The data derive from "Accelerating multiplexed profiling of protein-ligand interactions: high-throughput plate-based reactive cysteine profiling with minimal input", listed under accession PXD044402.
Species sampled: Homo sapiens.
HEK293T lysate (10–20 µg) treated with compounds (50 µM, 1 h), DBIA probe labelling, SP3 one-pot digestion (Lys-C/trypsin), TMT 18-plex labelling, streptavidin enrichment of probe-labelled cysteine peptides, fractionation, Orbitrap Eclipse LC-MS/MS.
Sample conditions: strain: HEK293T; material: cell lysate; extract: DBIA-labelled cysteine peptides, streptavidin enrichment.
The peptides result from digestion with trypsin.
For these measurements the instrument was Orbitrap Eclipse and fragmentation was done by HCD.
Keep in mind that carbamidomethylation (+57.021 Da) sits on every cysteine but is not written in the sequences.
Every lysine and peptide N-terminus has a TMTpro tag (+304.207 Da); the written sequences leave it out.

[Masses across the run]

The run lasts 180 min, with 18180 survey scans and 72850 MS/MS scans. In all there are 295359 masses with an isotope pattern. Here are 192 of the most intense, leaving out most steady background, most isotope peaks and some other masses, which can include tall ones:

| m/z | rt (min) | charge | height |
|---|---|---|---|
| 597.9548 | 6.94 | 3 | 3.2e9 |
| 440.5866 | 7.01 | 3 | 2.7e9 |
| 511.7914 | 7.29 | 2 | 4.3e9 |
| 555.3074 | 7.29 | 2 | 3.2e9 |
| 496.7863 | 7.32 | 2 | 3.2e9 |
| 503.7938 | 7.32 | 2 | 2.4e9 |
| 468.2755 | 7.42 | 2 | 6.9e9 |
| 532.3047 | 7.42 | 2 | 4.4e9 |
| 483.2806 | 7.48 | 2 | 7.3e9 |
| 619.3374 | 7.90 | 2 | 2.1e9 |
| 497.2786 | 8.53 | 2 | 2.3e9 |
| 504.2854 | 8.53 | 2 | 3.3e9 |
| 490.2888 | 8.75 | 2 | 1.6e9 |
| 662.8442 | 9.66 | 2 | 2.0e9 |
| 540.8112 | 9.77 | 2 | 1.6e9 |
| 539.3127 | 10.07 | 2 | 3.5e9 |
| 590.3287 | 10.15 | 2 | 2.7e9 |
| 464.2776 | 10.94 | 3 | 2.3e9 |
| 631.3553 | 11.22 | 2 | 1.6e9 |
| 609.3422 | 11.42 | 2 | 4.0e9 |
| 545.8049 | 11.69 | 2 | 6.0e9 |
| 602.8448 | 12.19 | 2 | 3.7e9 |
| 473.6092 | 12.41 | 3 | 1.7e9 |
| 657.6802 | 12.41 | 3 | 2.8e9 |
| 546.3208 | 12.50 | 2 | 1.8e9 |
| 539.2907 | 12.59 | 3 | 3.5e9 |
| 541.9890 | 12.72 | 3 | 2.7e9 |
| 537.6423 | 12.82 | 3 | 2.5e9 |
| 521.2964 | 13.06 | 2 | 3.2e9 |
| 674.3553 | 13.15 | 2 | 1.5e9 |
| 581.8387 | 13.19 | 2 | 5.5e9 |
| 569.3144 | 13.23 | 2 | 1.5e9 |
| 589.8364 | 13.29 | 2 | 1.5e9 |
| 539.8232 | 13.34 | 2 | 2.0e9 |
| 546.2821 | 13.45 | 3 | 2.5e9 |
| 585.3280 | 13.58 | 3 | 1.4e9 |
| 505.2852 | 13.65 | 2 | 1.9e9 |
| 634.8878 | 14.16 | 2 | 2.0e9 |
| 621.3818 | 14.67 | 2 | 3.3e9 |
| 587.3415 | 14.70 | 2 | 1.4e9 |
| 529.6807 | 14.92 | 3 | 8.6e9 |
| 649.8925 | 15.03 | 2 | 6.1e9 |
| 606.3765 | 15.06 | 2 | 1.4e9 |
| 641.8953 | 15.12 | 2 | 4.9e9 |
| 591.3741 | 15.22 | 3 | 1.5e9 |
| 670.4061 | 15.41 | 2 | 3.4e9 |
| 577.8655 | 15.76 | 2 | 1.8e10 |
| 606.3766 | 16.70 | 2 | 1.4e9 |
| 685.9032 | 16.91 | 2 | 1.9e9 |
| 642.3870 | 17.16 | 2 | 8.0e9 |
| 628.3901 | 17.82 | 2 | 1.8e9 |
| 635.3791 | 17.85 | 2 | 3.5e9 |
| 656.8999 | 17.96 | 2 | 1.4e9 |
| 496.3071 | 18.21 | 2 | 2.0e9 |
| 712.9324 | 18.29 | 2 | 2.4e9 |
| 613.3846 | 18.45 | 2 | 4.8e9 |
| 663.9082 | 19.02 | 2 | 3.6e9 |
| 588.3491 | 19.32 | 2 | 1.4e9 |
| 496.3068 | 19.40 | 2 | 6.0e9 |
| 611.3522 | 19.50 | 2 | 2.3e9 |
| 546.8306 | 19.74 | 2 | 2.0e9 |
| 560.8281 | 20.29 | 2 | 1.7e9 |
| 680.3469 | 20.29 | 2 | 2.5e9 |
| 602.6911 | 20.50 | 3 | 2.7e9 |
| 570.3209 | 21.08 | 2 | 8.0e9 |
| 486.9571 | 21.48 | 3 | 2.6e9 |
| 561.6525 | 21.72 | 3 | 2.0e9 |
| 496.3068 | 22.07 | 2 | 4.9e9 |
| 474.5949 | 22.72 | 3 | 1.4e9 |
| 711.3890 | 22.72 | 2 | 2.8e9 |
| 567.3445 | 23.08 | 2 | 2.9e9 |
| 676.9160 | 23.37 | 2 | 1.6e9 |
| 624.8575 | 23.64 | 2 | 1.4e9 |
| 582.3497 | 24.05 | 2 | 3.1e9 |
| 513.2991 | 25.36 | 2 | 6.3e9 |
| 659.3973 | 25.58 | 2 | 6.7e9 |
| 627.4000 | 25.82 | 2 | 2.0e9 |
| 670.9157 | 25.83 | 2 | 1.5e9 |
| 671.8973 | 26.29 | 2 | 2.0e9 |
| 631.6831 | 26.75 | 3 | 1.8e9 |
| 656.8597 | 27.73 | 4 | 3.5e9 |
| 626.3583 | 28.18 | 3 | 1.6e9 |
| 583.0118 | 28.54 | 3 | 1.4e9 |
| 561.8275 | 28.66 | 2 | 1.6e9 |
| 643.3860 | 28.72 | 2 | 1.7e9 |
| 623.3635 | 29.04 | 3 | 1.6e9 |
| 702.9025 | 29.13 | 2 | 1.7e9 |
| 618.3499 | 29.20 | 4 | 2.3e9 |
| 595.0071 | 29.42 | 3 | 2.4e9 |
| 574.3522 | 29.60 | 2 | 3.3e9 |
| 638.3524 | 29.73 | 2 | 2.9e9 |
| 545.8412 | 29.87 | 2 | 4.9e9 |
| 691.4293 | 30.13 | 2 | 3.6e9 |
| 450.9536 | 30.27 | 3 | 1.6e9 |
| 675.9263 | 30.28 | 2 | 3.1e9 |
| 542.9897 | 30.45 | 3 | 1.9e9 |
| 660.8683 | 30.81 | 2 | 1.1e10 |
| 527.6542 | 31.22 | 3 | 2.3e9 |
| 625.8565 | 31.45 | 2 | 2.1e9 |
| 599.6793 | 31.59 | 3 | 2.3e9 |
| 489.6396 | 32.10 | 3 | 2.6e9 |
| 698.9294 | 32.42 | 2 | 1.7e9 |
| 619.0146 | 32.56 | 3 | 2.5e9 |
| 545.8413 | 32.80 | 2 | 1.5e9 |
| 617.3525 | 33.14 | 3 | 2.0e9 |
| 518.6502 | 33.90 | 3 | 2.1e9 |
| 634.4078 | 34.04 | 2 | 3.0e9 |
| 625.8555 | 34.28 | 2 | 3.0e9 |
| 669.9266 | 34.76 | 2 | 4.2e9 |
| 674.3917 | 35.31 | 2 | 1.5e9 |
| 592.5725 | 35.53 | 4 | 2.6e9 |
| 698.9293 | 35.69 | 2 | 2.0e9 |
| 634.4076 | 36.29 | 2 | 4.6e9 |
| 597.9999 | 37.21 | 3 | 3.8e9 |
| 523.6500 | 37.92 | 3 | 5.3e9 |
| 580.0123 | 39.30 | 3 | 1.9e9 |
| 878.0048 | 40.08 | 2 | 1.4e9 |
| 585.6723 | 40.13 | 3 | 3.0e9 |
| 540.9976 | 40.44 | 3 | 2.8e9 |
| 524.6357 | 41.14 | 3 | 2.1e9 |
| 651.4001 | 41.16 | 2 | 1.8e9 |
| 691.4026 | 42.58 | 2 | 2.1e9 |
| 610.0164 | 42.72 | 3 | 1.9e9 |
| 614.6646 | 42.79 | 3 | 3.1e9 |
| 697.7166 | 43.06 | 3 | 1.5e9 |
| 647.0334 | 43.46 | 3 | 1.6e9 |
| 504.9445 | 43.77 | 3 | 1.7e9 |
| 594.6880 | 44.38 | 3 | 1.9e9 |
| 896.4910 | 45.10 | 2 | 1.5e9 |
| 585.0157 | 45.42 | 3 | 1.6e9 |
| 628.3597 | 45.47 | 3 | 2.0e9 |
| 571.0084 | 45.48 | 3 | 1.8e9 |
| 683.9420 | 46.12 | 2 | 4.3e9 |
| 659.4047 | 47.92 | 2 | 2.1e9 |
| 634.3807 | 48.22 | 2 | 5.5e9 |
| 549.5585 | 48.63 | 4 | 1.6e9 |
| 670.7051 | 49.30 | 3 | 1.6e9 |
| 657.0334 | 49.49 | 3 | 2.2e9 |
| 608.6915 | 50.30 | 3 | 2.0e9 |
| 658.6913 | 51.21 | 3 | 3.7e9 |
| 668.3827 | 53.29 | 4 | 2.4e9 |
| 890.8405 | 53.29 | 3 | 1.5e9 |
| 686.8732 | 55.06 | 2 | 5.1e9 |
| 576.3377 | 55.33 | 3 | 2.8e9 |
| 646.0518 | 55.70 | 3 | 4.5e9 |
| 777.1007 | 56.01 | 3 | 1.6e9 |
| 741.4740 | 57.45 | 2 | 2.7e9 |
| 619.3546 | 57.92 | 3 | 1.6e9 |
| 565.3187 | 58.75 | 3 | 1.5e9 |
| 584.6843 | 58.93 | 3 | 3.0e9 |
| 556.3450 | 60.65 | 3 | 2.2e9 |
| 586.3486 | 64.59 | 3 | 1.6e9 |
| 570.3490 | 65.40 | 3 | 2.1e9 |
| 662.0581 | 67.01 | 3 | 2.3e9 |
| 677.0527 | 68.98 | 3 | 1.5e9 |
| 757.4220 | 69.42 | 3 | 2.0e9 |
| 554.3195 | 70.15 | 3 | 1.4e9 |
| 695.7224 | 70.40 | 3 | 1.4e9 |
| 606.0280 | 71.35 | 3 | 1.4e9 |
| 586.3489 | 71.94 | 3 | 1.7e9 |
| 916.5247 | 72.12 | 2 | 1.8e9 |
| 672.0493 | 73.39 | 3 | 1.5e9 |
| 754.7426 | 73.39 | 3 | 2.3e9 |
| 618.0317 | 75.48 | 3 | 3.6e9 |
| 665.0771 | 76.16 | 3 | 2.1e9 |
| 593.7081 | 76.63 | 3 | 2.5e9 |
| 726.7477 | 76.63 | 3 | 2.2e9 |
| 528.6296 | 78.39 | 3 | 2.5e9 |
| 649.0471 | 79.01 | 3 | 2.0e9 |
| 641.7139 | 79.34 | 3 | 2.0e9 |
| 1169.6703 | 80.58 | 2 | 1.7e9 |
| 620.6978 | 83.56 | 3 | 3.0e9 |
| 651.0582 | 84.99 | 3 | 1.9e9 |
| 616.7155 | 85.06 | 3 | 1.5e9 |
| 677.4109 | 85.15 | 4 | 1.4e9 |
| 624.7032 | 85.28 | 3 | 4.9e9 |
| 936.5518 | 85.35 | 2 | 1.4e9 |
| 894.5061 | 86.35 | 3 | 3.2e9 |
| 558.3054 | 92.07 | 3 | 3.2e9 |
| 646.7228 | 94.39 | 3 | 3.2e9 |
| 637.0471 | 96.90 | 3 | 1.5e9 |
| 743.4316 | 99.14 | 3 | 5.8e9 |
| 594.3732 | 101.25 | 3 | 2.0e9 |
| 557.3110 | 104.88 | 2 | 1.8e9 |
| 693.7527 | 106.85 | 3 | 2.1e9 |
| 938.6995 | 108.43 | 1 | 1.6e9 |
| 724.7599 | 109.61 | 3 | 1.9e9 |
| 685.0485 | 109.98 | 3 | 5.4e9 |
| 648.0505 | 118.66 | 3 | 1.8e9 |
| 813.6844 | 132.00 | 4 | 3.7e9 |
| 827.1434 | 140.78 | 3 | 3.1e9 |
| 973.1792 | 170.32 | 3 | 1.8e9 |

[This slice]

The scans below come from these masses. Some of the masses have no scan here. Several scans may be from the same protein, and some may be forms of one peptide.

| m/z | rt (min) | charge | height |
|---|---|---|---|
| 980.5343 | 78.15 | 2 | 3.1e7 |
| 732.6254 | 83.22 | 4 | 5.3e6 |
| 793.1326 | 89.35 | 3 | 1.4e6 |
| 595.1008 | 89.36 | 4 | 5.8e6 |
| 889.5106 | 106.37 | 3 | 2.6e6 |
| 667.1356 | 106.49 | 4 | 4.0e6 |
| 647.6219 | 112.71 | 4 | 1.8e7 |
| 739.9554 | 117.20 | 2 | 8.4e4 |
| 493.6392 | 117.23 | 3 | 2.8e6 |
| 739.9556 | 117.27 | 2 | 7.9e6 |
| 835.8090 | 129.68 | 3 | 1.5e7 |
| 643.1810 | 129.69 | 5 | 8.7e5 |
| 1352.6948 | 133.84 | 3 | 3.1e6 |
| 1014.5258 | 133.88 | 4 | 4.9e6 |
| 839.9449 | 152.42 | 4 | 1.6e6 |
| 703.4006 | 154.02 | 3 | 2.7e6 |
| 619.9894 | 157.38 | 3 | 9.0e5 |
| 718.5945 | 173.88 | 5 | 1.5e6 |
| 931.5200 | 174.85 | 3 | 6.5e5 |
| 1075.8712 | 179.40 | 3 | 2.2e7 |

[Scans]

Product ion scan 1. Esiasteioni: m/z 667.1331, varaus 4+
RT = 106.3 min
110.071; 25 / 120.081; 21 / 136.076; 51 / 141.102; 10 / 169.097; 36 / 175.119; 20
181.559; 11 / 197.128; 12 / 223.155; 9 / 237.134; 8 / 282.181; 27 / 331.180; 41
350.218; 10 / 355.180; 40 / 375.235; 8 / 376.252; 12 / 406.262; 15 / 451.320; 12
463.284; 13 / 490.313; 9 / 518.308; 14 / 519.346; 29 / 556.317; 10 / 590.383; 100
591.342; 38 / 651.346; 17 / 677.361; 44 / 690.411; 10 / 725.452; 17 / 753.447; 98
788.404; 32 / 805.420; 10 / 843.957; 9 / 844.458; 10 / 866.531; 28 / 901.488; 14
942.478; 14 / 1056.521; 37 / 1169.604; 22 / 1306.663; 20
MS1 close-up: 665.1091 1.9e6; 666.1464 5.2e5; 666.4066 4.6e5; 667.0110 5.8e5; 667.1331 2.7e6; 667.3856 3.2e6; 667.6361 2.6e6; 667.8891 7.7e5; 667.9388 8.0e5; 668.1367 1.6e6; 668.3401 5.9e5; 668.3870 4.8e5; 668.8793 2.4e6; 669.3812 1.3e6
Plausible peptides:
  TLAYLLPAIVHINHQPYLER (prob. 0.99)
Protein: Probable ATP-dependent RNA helicase DDX17 (DDX17, Q92841)
Peak labels:
* 110.071 = immonium H
* 136.076 = immonium Y
* 141.102 = internal PA-CO
* 169.097 = internal PA
* 175.119 = y(1)
* 237.134 = internal VH
* 282.181 = internal LPA
* 350.218 = internal IVH
* 406.262 = b(1)
* 518.308 = internal PAIVH
* 519.346 = b(2)
* 590.383 = b(3)
* 677.361 = y(5)
* 725.452 = a(4)
* 753.447 = b(4)
* 805.420 = y(6)
* 843.957 = y(14)++
* 844.458 = y(14)++ iso1
* 866.531 = b(5)
* 942.478 = y(7)
* 1056.521 = y(8)
* 1169.604 = y(9)
* 1306.663 = y(10)

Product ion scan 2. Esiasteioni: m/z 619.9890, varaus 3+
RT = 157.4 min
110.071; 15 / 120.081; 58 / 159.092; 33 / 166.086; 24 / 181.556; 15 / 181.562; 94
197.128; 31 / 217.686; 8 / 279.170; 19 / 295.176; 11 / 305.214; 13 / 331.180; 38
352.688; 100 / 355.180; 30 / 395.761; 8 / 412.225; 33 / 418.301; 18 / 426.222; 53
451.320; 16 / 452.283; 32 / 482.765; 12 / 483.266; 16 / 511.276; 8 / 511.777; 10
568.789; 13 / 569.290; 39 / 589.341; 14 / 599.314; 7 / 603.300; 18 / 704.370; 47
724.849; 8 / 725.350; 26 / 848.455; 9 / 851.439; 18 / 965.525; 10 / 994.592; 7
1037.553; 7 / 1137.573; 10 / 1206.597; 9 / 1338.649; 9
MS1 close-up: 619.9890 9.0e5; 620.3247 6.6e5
Plausible peptides:
  FHDFLGDSWGILF (prob. 0.99)
Protein: Peroxiredoxin-6 (PRDX6, P30041)
Peak labels:
* 110.071 = immonium H
* 120.081 = immonium F
* 159.092 = immonium W
* 166.086 = y(1)
* 279.170 = y(2)
* 295.176 = b(2)++
* 305.214 = tag ion
* 352.688 = b(3)++
* 426.222 = b(4)++
* 452.283 = b(1)
* 482.765 = b(5)++
* 511.276 = b(6)++
* 511.777 = b(6)++ iso1
* 568.789 = b(7)++
* 589.341 = b(2)
* 603.300 = b(8)-H2O++
* 704.370 = b(3)
* 724.849 = b(10)-H2O++
* 851.439 = b(4)

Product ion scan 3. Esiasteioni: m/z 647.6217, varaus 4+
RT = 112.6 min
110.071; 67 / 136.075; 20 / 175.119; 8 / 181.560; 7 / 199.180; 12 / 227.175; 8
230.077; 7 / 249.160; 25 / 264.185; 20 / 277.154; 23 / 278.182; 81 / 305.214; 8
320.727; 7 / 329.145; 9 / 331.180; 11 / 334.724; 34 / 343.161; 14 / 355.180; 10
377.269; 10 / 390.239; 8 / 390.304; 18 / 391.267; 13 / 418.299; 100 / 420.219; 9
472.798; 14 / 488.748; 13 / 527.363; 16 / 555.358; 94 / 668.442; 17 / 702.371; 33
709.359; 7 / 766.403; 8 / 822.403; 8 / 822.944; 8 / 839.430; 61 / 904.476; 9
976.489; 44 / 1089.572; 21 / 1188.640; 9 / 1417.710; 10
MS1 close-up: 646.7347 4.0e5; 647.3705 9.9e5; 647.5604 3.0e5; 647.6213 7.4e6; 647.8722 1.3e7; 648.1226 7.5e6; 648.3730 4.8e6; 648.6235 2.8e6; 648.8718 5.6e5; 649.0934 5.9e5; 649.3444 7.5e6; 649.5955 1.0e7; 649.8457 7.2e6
Plausible peptides:
  LPSDSGDLEALEGKDK selected as M+1 (prob. 0.50)
Protein: Ribosome quality control complex subunit NEMF (NEMF, O60524), if the peptide is right
Peak labels:
* 305.214 = tag ion
* 390.304 = a(1)
* 418.299 = b(1)
* 976.489 = b(7)
* 1089.572 = b(8)

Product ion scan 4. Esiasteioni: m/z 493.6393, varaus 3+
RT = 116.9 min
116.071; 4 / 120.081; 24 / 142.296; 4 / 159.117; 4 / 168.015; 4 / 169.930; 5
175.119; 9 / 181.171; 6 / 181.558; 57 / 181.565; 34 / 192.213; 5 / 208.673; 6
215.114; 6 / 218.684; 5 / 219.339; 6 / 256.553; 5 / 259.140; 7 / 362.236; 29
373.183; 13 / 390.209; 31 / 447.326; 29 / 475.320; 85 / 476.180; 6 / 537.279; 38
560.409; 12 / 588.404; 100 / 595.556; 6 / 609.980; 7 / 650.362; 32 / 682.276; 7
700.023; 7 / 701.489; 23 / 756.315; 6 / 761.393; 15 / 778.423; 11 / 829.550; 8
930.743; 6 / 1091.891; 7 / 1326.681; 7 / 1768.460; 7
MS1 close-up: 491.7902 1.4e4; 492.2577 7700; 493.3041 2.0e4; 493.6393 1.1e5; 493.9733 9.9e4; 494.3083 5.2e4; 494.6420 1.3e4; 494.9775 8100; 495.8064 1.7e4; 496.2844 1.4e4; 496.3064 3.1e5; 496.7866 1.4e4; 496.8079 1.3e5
Plausible peptides:
  GILLQLFGGTR (prob. 0.99)
Protein: DNA replication licensing factor MCM4 (MCM4, P33991)
Peak labels:
* 120.081 = immonium F
* 175.119 = y(1)
* 259.140 = y(2)-NH3
* 362.236 = b(1)
* 373.183 = y(4)-NH3
* 390.209 = y(4)
* 447.326 = a(2)
* 475.320 = b(2)
* 537.279 = y(5)
* 560.409 = a(3)
* 588.404 = b(3)
* 650.362 = y(6)
* 701.489 = b(4)
* 761.393 = y(7)-NH3
* 778.423 = y(7)
* 829.550 = b(5)

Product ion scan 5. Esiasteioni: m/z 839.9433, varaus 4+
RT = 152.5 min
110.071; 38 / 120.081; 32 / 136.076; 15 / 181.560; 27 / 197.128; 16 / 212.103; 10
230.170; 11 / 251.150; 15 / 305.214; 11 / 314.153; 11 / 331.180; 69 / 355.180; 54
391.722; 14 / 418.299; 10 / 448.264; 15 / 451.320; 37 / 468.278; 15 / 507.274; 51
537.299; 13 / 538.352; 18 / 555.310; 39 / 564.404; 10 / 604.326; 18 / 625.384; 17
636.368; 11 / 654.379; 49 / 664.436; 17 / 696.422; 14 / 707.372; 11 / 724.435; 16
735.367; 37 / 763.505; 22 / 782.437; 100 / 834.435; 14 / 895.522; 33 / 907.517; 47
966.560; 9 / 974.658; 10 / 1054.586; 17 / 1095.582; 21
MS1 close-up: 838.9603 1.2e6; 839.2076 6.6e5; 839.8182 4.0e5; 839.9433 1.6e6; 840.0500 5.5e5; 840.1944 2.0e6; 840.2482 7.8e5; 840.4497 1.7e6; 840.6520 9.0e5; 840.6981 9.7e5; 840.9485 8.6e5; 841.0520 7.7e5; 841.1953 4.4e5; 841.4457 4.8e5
Plausible peptides:
  YSVQLMSFVYNLSDTHLFPNASSK (prob. 0.90)
Protein: Lysosome-associated membrane glycoprotein 1 (LAMP1, P11279)
Peak labels:
* 110.071 = immonium H
* 120.081 = immonium F
* 136.076 = immonium Y
* 212.103 = internal PN
* 251.150 = internal HL
* 305.214 = tag ion
* 451.320 = y(1)
* 468.278 = b(1)
* 537.299 = b(2)-H2O
* 538.352 = y(2)
* 555.310 = b(2)
* 625.384 = y(3)
* 636.368 = b(3)-H2O
* 654.379 = b(3)
* 696.422 = y(4)
* 782.437 = b(4)
* 895.522 = b(5)
* 907.517 = y(6)
* 1054.586 = y(7)
* 1095.582 = b(7)-H2O

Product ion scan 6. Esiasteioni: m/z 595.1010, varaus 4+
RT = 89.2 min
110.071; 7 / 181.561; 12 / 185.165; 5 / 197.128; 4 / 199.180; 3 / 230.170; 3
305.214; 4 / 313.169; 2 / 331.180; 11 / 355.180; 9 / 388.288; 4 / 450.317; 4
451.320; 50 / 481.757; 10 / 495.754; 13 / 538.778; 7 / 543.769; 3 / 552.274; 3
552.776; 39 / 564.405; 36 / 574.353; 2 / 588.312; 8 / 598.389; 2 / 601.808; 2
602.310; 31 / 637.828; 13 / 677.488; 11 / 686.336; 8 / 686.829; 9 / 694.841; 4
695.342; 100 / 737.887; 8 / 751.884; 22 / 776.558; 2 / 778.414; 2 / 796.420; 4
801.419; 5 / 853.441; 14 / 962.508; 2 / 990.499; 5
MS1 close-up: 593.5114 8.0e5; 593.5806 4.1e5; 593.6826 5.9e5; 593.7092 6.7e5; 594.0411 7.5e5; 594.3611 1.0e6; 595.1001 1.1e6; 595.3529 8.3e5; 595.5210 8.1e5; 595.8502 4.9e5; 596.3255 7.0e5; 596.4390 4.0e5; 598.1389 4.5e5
Plausible peptides:
  GTMTTGHNVADLVVILK (prob. 0.99)
Protein: Interleukin enhancer-binding factor 2 (ILF2, Q12905)
Peak labels:
* 110.071 = immonium H
* 305.214 = tag ion
* 451.320 = y(1)
* 495.754 = b(7)++
* 543.769 = b(8)-H2O++
* 552.776 = b(8)++
* 564.405 = y(2)
* 602.310 = b(9)++
* 637.828 = b(10)++
* 677.488 = y(3)
* 686.336 = b(11)-H2O++
* 686.829 = b(11)-NH3++
* 695.342 = b(11)++
* 751.884 = b(12)++
* 776.558 = y(4)
* 778.414 = b(5)-H2O
* 796.420 = b(5)
* 801.419 = b(13)++
* 853.441 = b(6)
* 962.508 = a(7)
* 990.499 = b(7)

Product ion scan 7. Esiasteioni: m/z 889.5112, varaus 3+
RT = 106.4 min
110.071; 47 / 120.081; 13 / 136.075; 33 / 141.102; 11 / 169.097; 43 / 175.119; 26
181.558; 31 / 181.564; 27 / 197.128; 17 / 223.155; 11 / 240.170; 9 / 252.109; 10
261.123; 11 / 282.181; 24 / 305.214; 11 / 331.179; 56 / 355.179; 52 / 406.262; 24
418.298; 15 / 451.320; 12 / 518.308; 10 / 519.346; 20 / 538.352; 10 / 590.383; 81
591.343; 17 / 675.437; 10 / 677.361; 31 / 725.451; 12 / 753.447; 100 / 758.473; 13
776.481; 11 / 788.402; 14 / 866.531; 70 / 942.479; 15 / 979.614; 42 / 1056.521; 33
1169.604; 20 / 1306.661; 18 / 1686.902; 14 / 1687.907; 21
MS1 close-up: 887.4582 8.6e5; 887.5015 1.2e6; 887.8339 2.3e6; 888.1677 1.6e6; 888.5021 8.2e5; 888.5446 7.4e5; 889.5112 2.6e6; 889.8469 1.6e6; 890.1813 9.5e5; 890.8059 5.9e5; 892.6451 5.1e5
Plausible peptides:
  TLAYLLPAIVHINHQPYLER selected as M+1 (prob. 0.99)
Protein: Probable ATP-dependent RNA helicase DDX17 (DDX17, Q92841)
Peak labels:
* 110.071 = immonium H
* 136.075 = immonium Y
* 141.102 = internal PA-CO
* 169.097 = internal PA
* 175.119 = y(1)
* 252.109 = internal NH
* 261.123 = internal PY
* 282.181 = internal LPA
* 305.214 = tag ion
* 406.262 = b(1)
* 518.308 = internal PAIVH
* 519.346 = b(2)
* 590.383 = b(3)
* 677.361 = y(5)
* 725.451 = a(4)
* 753.447 = b(4)
* 866.531 = b(5)
* 942.479 = y(7)
* 979.614 = b(6)
* 1056.521 = y(8)
* 1169.604 = y(9)
* 1306.661 = y(10)
* 1686.902 = y(14)
* 1687.907 = y(14) iso1

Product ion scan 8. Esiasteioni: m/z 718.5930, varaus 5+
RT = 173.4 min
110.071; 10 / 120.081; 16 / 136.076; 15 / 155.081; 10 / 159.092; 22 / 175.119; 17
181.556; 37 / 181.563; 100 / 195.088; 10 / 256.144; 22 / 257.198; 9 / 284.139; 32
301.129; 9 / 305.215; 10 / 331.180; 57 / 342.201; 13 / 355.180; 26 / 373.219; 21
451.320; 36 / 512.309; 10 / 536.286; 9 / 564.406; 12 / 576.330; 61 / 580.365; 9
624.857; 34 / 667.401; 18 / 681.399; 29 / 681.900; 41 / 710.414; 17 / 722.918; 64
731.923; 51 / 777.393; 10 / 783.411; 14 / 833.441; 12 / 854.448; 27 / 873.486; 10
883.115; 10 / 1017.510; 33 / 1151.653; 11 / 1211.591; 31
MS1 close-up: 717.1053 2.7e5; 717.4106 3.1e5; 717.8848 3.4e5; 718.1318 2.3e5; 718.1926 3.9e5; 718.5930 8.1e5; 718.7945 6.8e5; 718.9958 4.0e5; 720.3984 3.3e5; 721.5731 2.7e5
Plausible peptides:
  IRFPGFEPLTPWILDLLGHYAVM[Oxidation]NNPTR selected as M+1 (prob. 0.85)
Protein: Interleukin enhancer-binding factor 2 (ILF2, Q12905)
Peak labels:
* 110.071 = immonium H
* 120.081 = immonium F
* 136.076 = immonium Y
* 159.092 = immonium W
* 175.119 = y(1)
* 305.215 = tag ion
* 342.201 = internal ILD
* 373.219 = y(3)
* 576.330 = b(7)++
* 624.857 = b(8)++
* 681.399 = b(9)++
* 681.900 = b(9)++ iso1
* 722.918 = b(10)-H2O++
* 731.923 = b(10)++
* 783.411 = y(7)-CH4SO
* 854.448 = y(8)-CH4SO
* 873.486 = b(12)++
* 1017.510 = y(9)-CH4SO
* 1151.653 = b(7)
* 1211.591 = y(11)-CH4SO

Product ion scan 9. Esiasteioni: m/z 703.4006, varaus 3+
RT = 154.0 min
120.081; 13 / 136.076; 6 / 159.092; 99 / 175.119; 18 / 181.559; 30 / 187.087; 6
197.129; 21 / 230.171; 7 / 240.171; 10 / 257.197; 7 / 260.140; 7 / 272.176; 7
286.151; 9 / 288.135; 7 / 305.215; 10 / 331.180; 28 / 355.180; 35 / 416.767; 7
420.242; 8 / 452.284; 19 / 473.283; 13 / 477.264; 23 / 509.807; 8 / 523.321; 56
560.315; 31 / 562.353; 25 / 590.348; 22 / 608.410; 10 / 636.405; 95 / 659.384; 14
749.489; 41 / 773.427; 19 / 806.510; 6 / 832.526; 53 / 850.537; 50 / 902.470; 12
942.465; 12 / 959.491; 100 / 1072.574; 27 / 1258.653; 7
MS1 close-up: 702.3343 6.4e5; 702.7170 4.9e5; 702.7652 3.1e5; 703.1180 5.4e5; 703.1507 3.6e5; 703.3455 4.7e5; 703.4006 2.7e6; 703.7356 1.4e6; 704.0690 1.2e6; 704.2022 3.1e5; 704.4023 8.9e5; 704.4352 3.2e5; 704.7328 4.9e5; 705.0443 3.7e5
Plausible peptides:
  FALITWIGENVSGLQR (prob. 0.99)
Protein: Coactosin-like protein (COTL1, Q14019)
Peak labels:
* 120.081 = immonium F
* 159.092 = immonium W
* 175.119 = y(1)
* 260.140 = internal TW-CO
* 286.151 = y(2)-NH3
* 288.135 = internal TW
* 305.215 = tag ion
* 452.284 = b(1)
* 473.283 = y(4)
* 523.321 = b(2)
* 560.315 = y(5)
* 608.410 = a(3)
* 636.405 = b(3)
* 659.384 = y(6)
* 749.489 = b(4)
* 773.427 = y(7)
* 832.526 = b(5)-H2O
* 850.537 = b(5)
* 902.470 = y(8)
* 942.465 = y(9)-NH3
* 959.491 = y(9)
* 1072.574 = y(10)
* 1258.653 = y(11)

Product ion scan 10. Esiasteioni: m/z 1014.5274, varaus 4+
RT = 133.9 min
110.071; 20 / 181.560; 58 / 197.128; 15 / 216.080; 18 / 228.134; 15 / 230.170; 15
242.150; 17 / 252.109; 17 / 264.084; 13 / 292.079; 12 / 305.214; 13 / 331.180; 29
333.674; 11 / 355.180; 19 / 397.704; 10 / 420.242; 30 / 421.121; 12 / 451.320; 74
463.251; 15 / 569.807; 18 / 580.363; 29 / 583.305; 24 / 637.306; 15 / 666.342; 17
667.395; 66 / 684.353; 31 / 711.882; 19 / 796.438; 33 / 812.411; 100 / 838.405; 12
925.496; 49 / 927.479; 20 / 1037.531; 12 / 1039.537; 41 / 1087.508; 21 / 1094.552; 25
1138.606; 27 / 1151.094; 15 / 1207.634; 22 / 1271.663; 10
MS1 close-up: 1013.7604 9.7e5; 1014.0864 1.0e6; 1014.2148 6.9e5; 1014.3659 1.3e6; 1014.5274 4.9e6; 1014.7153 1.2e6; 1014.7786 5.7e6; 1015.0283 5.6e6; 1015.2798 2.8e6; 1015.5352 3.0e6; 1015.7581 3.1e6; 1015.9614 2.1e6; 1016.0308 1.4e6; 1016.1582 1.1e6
Plausible peptides:
  DYTQINVGNLELSANHNILQIVDVCMESEK (prob. 0.99)
Protein: Probable ATP-dependent RNA helicase DDX17 (DDX17, Q92841)
Peak labels:
* 110.071 = immonium H
* 228.134 = internal IN
* 242.150 = internal QI
* 252.109 = internal NH
* 264.084 = internal CM-CO
* 292.079 = internal CM
* 305.214 = tag ion
* 420.242 = b(1)
* 421.121 = internal CME
* 451.320 = y(1)
* 580.363 = y(2)
* 583.305 = b(2)
* 666.342 = b(3)-H2O
* 667.395 = y(3)
* 684.353 = b(3)
* 796.438 = y(4)
* 812.411 = b(4)
* 925.496 = b(5)
* 927.479 = y(5)
* 1037.531 = b(16)++
* 1039.537 = b(6)
* 1087.508 = y(6)
* 1094.552 = b(17)++
* 1138.606 = b(7)
* 1151.094 = b(18)++
* 1207.634 = b(19)++
* 1271.663 = b(20)++

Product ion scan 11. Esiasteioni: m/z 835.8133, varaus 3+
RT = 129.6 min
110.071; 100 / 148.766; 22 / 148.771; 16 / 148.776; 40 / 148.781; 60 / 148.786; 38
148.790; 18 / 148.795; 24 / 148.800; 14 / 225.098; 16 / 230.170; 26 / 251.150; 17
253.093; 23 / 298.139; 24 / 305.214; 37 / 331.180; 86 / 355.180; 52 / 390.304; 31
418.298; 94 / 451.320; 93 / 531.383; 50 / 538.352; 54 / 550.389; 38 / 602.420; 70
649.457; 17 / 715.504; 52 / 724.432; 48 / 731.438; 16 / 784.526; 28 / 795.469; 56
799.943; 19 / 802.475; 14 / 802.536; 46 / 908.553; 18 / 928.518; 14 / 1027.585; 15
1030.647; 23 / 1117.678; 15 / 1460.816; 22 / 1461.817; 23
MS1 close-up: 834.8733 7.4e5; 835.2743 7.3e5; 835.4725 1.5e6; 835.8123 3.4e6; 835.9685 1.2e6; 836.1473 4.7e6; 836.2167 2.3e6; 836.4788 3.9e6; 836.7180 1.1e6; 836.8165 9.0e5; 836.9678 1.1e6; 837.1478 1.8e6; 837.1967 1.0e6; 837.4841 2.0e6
Plausible peptides:
  LIALSIDSVEDHLAWSK (prob. 0.99)
Protein: Peroxiredoxin-6 (PRDX6, P30041)
Peak labels:
* 110.071 = immonium H
* 225.098 = internal DH-CO
* 251.150 = internal HL
* 253.093 = internal DH
* 305.214 = tag ion
* 390.304 = a(1)
* 418.298 = b(1)
* 451.320 = y(1)
* 531.383 = b(2)
* 538.352 = y(2)
* 602.420 = b(3)
* 715.504 = b(4)
* 724.432 = y(3)
* 784.526 = b(5)-H2O
* 795.469 = y(4)
* 802.536 = b(5)
* 908.553 = y(5)
* 1030.647 = b(7)
* 1117.678 = b(8)
* 1460.816 = b(11)
* 1461.817 = b(11) iso1

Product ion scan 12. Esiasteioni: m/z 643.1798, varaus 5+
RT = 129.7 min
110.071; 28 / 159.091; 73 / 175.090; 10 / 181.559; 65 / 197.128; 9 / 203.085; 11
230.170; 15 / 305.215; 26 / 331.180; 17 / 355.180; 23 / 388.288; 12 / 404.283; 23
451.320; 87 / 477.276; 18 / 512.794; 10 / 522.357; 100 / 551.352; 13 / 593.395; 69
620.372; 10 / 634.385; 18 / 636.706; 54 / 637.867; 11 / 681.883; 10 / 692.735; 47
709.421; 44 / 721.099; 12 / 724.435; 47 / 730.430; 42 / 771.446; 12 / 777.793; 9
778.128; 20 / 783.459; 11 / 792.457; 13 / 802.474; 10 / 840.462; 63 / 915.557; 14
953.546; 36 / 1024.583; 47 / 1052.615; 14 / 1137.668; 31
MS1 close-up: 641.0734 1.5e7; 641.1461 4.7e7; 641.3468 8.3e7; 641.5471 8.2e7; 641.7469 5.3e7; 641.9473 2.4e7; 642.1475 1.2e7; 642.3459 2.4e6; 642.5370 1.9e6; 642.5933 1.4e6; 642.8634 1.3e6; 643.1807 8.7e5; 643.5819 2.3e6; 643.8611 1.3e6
Plausible peptides:
  VFSAMLAIHSNKPALWIMAAK (prob. 0.99)
Protein: U3 small nucleolar RNA-associated protein 6 homolog (UTP6, Q9NYH9)
Peak labels:
* 110.071 = immonium H
* 159.091 = immonium W
* 175.090 = internal AM-CO
* 203.085 = internal AM
* 305.215 = tag ion
* 404.283 = b(1)
* 451.320 = y(1)
* 522.357 = y(2)
* 551.352 = b(2)
* 593.395 = y(3)
* 620.372 = b(3)-H2O
* 634.385 = internal SNK
* 636.706 = b(12)+++
* 637.867 = b(9)++
* 692.735 = b(14)+++
* 709.421 = b(4)
* 724.435 = y(4)
* 730.430 = b(15)+++
* 771.446 = internal HSNK
* 792.457 = b(16)+++
* 840.462 = b(5)
* 953.546 = b(6)
* 1024.583 = b(7)
* 1137.668 = b(8)

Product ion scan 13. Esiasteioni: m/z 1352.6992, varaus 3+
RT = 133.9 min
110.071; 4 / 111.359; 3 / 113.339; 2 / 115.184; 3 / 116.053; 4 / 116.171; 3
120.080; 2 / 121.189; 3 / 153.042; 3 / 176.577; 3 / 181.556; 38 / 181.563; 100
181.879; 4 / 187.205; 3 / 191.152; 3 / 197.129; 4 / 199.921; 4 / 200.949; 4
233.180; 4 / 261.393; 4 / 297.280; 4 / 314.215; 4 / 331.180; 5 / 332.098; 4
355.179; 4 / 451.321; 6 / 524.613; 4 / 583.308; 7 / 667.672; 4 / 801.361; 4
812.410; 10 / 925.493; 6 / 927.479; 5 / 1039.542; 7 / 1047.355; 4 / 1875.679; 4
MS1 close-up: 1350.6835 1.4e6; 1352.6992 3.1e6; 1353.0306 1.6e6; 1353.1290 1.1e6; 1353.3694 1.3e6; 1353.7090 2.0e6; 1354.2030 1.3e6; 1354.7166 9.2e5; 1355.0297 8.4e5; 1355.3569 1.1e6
Plausible peptides:
  DYTQINVGNLELSANHNILQIVDVCMESEK selected as M+1 (prob. 0.55)
Protein: Probable ATP-dependent RNA helicase DDX17 (DDX17, Q92841), if the peptide is right
Peak labels:
* 110.071 = immonium H
* 451.321 = y(1)
* 583.308 = b(2)
* 812.410 = b(4)
* 925.493 = b(5)
* 927.479 = y(5)
* 1039.542 = b(6)

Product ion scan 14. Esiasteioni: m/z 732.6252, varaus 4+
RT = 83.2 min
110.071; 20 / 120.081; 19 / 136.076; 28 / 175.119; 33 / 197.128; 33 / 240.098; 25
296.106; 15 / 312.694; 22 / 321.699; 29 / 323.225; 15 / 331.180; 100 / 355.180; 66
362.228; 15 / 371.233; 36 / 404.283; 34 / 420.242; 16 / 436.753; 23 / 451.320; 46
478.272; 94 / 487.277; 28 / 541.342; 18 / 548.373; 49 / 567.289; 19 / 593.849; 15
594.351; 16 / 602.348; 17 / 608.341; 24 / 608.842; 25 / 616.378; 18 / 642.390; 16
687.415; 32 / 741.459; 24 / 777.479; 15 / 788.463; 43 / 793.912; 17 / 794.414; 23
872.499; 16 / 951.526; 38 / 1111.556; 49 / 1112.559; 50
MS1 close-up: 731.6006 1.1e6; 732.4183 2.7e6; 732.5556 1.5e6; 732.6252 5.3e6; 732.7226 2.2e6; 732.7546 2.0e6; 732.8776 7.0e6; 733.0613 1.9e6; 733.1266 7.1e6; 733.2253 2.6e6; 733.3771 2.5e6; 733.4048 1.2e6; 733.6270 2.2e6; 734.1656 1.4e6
Plausible peptides:
  VHTVMTLEQQDMVCYTAQTLVR (prob. 0.99)
Protein: Interleukin enhancer-binding factor 2 (ILF2, Q12905)
Peak labels:
* 110.071 = immonium H
* 136.076 = immonium Y
* 175.119 = y(1)
* 312.694 = b(3)-H2O++
* 321.699 = b(3)++
* 362.228 = b(4)-H2O++
* 371.233 = b(4)++
* 404.283 = b(1)
* 436.753 = b(5)++
* 478.272 = b(6)-H2O++
* 487.277 = b(6)++
* 541.342 = b(2)
* 608.341 = b(8)++
* 608.842 = b(8)++ iso1
* 616.378 = y(5)
* 642.390 = b(3)
* 687.415 = y(6)
* 741.459 = b(4)
* 788.463 = y(7)
* 793.912 = b(11)++
* 794.414 = b(11)++ iso1
* 872.499 = b(5)
* 951.526 = y(8)
* 1111.556 = y(9)
* 1112.559 = y(9) iso1

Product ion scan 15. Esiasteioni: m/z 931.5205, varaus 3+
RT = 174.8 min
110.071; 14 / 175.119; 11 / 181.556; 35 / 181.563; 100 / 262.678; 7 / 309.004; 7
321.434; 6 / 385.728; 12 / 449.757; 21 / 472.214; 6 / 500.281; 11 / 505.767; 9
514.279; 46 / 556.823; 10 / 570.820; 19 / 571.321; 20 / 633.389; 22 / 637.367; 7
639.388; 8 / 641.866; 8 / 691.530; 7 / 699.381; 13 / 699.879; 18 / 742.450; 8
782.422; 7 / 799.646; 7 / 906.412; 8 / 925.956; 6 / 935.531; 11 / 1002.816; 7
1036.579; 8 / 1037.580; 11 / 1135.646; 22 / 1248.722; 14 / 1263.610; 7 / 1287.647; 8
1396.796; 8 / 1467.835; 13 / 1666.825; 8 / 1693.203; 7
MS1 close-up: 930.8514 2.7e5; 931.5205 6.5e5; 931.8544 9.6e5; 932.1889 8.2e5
Plausible peptides:
  LTNHQELWAFIVTNLASVYIR (prob. 0.99)
Protein: MAU2 chromatid cohesion factor homolog (MAU2, Q9Y6X3)
Peak labels:
* 110.071 = immonium H
* 175.119 = y(1)
* 385.728 = b(4)++
* 449.757 = b(5)++
* 505.767 = b(6)-NH3++
* 514.279 = b(6)++
* 570.820 = b(7)++
* 571.321 = b(7)++ iso1
* 633.389 = b(3)
* 637.367 = y(5)
* 699.381 = b(9)++
* 699.879 = b(9)++ iso1
* 935.531 = y(8)
* 1036.579 = y(9)
* 1037.580 = y(9) iso1
* 1135.646 = y(10)
* 1248.722 = y(11)

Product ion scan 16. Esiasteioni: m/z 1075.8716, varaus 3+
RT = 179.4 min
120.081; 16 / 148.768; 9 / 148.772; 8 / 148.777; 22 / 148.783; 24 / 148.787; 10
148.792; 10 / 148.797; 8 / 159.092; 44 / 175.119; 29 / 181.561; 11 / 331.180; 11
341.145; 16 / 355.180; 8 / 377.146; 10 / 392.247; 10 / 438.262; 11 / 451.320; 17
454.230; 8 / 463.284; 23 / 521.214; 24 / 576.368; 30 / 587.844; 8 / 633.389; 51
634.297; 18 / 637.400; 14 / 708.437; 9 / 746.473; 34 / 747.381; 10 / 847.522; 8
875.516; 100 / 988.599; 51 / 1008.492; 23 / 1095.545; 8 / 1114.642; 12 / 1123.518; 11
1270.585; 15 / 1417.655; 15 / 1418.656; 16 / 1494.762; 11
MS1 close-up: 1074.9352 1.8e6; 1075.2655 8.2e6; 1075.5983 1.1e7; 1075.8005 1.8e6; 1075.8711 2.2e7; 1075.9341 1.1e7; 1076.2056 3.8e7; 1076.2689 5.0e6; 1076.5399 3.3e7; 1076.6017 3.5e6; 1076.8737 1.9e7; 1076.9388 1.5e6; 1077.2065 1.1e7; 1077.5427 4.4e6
Plausible peptides:
  SAIGLELWSMTSDIFFDNFIICADR (prob. 0.99)
Protein: Calnexin (CANX, P27824)
Peak labels:
* 120.081 = immonium F
* 159.092 = immonium W
* 175.119 = y(1)
* 377.146 = internal FDN
* 392.247 = b(1)
* 463.284 = b(2)
* 521.214 = y(4)
* 576.368 = b(3)
* 633.389 = b(4)
* 634.297 = y(5)
* 746.473 = b(5)
* 747.381 = y(6)
* 847.522 = a(6)
* 875.516 = b(6)
* 988.599 = b(7)
* 1008.492 = y(8)
* 1123.518 = y(9)
* 1270.585 = y(10)
* 1417.655 = y(11)
* 1418.656 = y(11) iso1

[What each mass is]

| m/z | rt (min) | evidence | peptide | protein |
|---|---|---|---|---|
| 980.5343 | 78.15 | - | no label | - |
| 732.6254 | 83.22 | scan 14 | VHTVMTLEQQDMVCYTAQTLVR | ILF2 |
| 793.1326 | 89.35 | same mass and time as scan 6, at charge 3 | GTMTTGHNVADLVVILK | ILF2 |
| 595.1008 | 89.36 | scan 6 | GTMTTGHNVADLVVILK | ILF2 |
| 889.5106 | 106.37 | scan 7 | TLAYLLPAIVHINHQPYLER selected as M+1 | DDX17 |
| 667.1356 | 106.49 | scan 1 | TLAYLLPAIVHINHQPYLER | DDX17 |
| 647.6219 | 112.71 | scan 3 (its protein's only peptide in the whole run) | LPSDSGDLEALEGKDK selected as M+1 (only a guess) | NEMF, if the peptide is right (rests on one peptide) |
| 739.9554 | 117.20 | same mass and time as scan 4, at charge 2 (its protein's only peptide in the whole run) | GILLQLFGGTR | MCM4 (rests on one peptide) |
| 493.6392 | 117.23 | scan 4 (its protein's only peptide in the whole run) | GILLQLFGGTR | MCM4 (rests on one peptide) |
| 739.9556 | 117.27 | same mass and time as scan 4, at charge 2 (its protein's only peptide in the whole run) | GILLQLFGGTR | MCM4 (rests on one peptide) |
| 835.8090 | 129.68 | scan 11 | LIALSIDSVEDHLAWSK | PRDX6 |
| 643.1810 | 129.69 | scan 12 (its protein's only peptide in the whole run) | VFSAMLAIHSNKPALWIMAAK | UTP6 (rests on one peptide) |
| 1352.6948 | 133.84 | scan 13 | DYTQINVGNLELSANHNILQIVDVCMESEK selected as M+1 (uncertain) | DDX17, if the peptide is right |
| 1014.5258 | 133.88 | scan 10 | DYTQINVGNLELSANHNILQIVDVCMESEK | DDX17 |
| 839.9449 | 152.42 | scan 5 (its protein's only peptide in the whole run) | YSVQLMSFVYNLSDTHLFPNASSK | LAMP1 (rests on one peptide) |
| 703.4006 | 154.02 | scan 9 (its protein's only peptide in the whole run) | FALITWIGENVSGLQR | COTL1 (rests on one peptide) |
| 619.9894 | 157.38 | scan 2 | FHDFLGDSWGILF | PRDX6 |
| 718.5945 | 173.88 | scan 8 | IRFPGFEPLTPWILDLLGHYAVM[Oxidation]NNPTR selected as M+1 | ILF2 |
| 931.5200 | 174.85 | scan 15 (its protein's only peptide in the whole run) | LTNHQELWAFIVTNLASVYIR | MAU2 (rests on one peptide) |
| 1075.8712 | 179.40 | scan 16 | SAIGLELWSMTSDIFFDNFIICADR | CANX |

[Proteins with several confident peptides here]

- Scans 1, 7 and 10: 2 peptides of Probable ATP-dependent RNA helicase DDX17 (DDX17, Q92841). These scans cover residues 222-241 and 373-402 of its 729 residues. Scan 13 may belong here too.
- Scans 2 and 11: 2 peptides of Peroxiredoxin-6 (PRDX6, P30041). These scans cover residues 25-37 and 68-84 of its 224 residues.
- Scans 6, 8 and 14: 3 peptides of Interleukin enhancer-binding factor 2 (ILF2, Q12905). These scans cover residues 111-127, 232-259 and 298-319 of its 390 residues.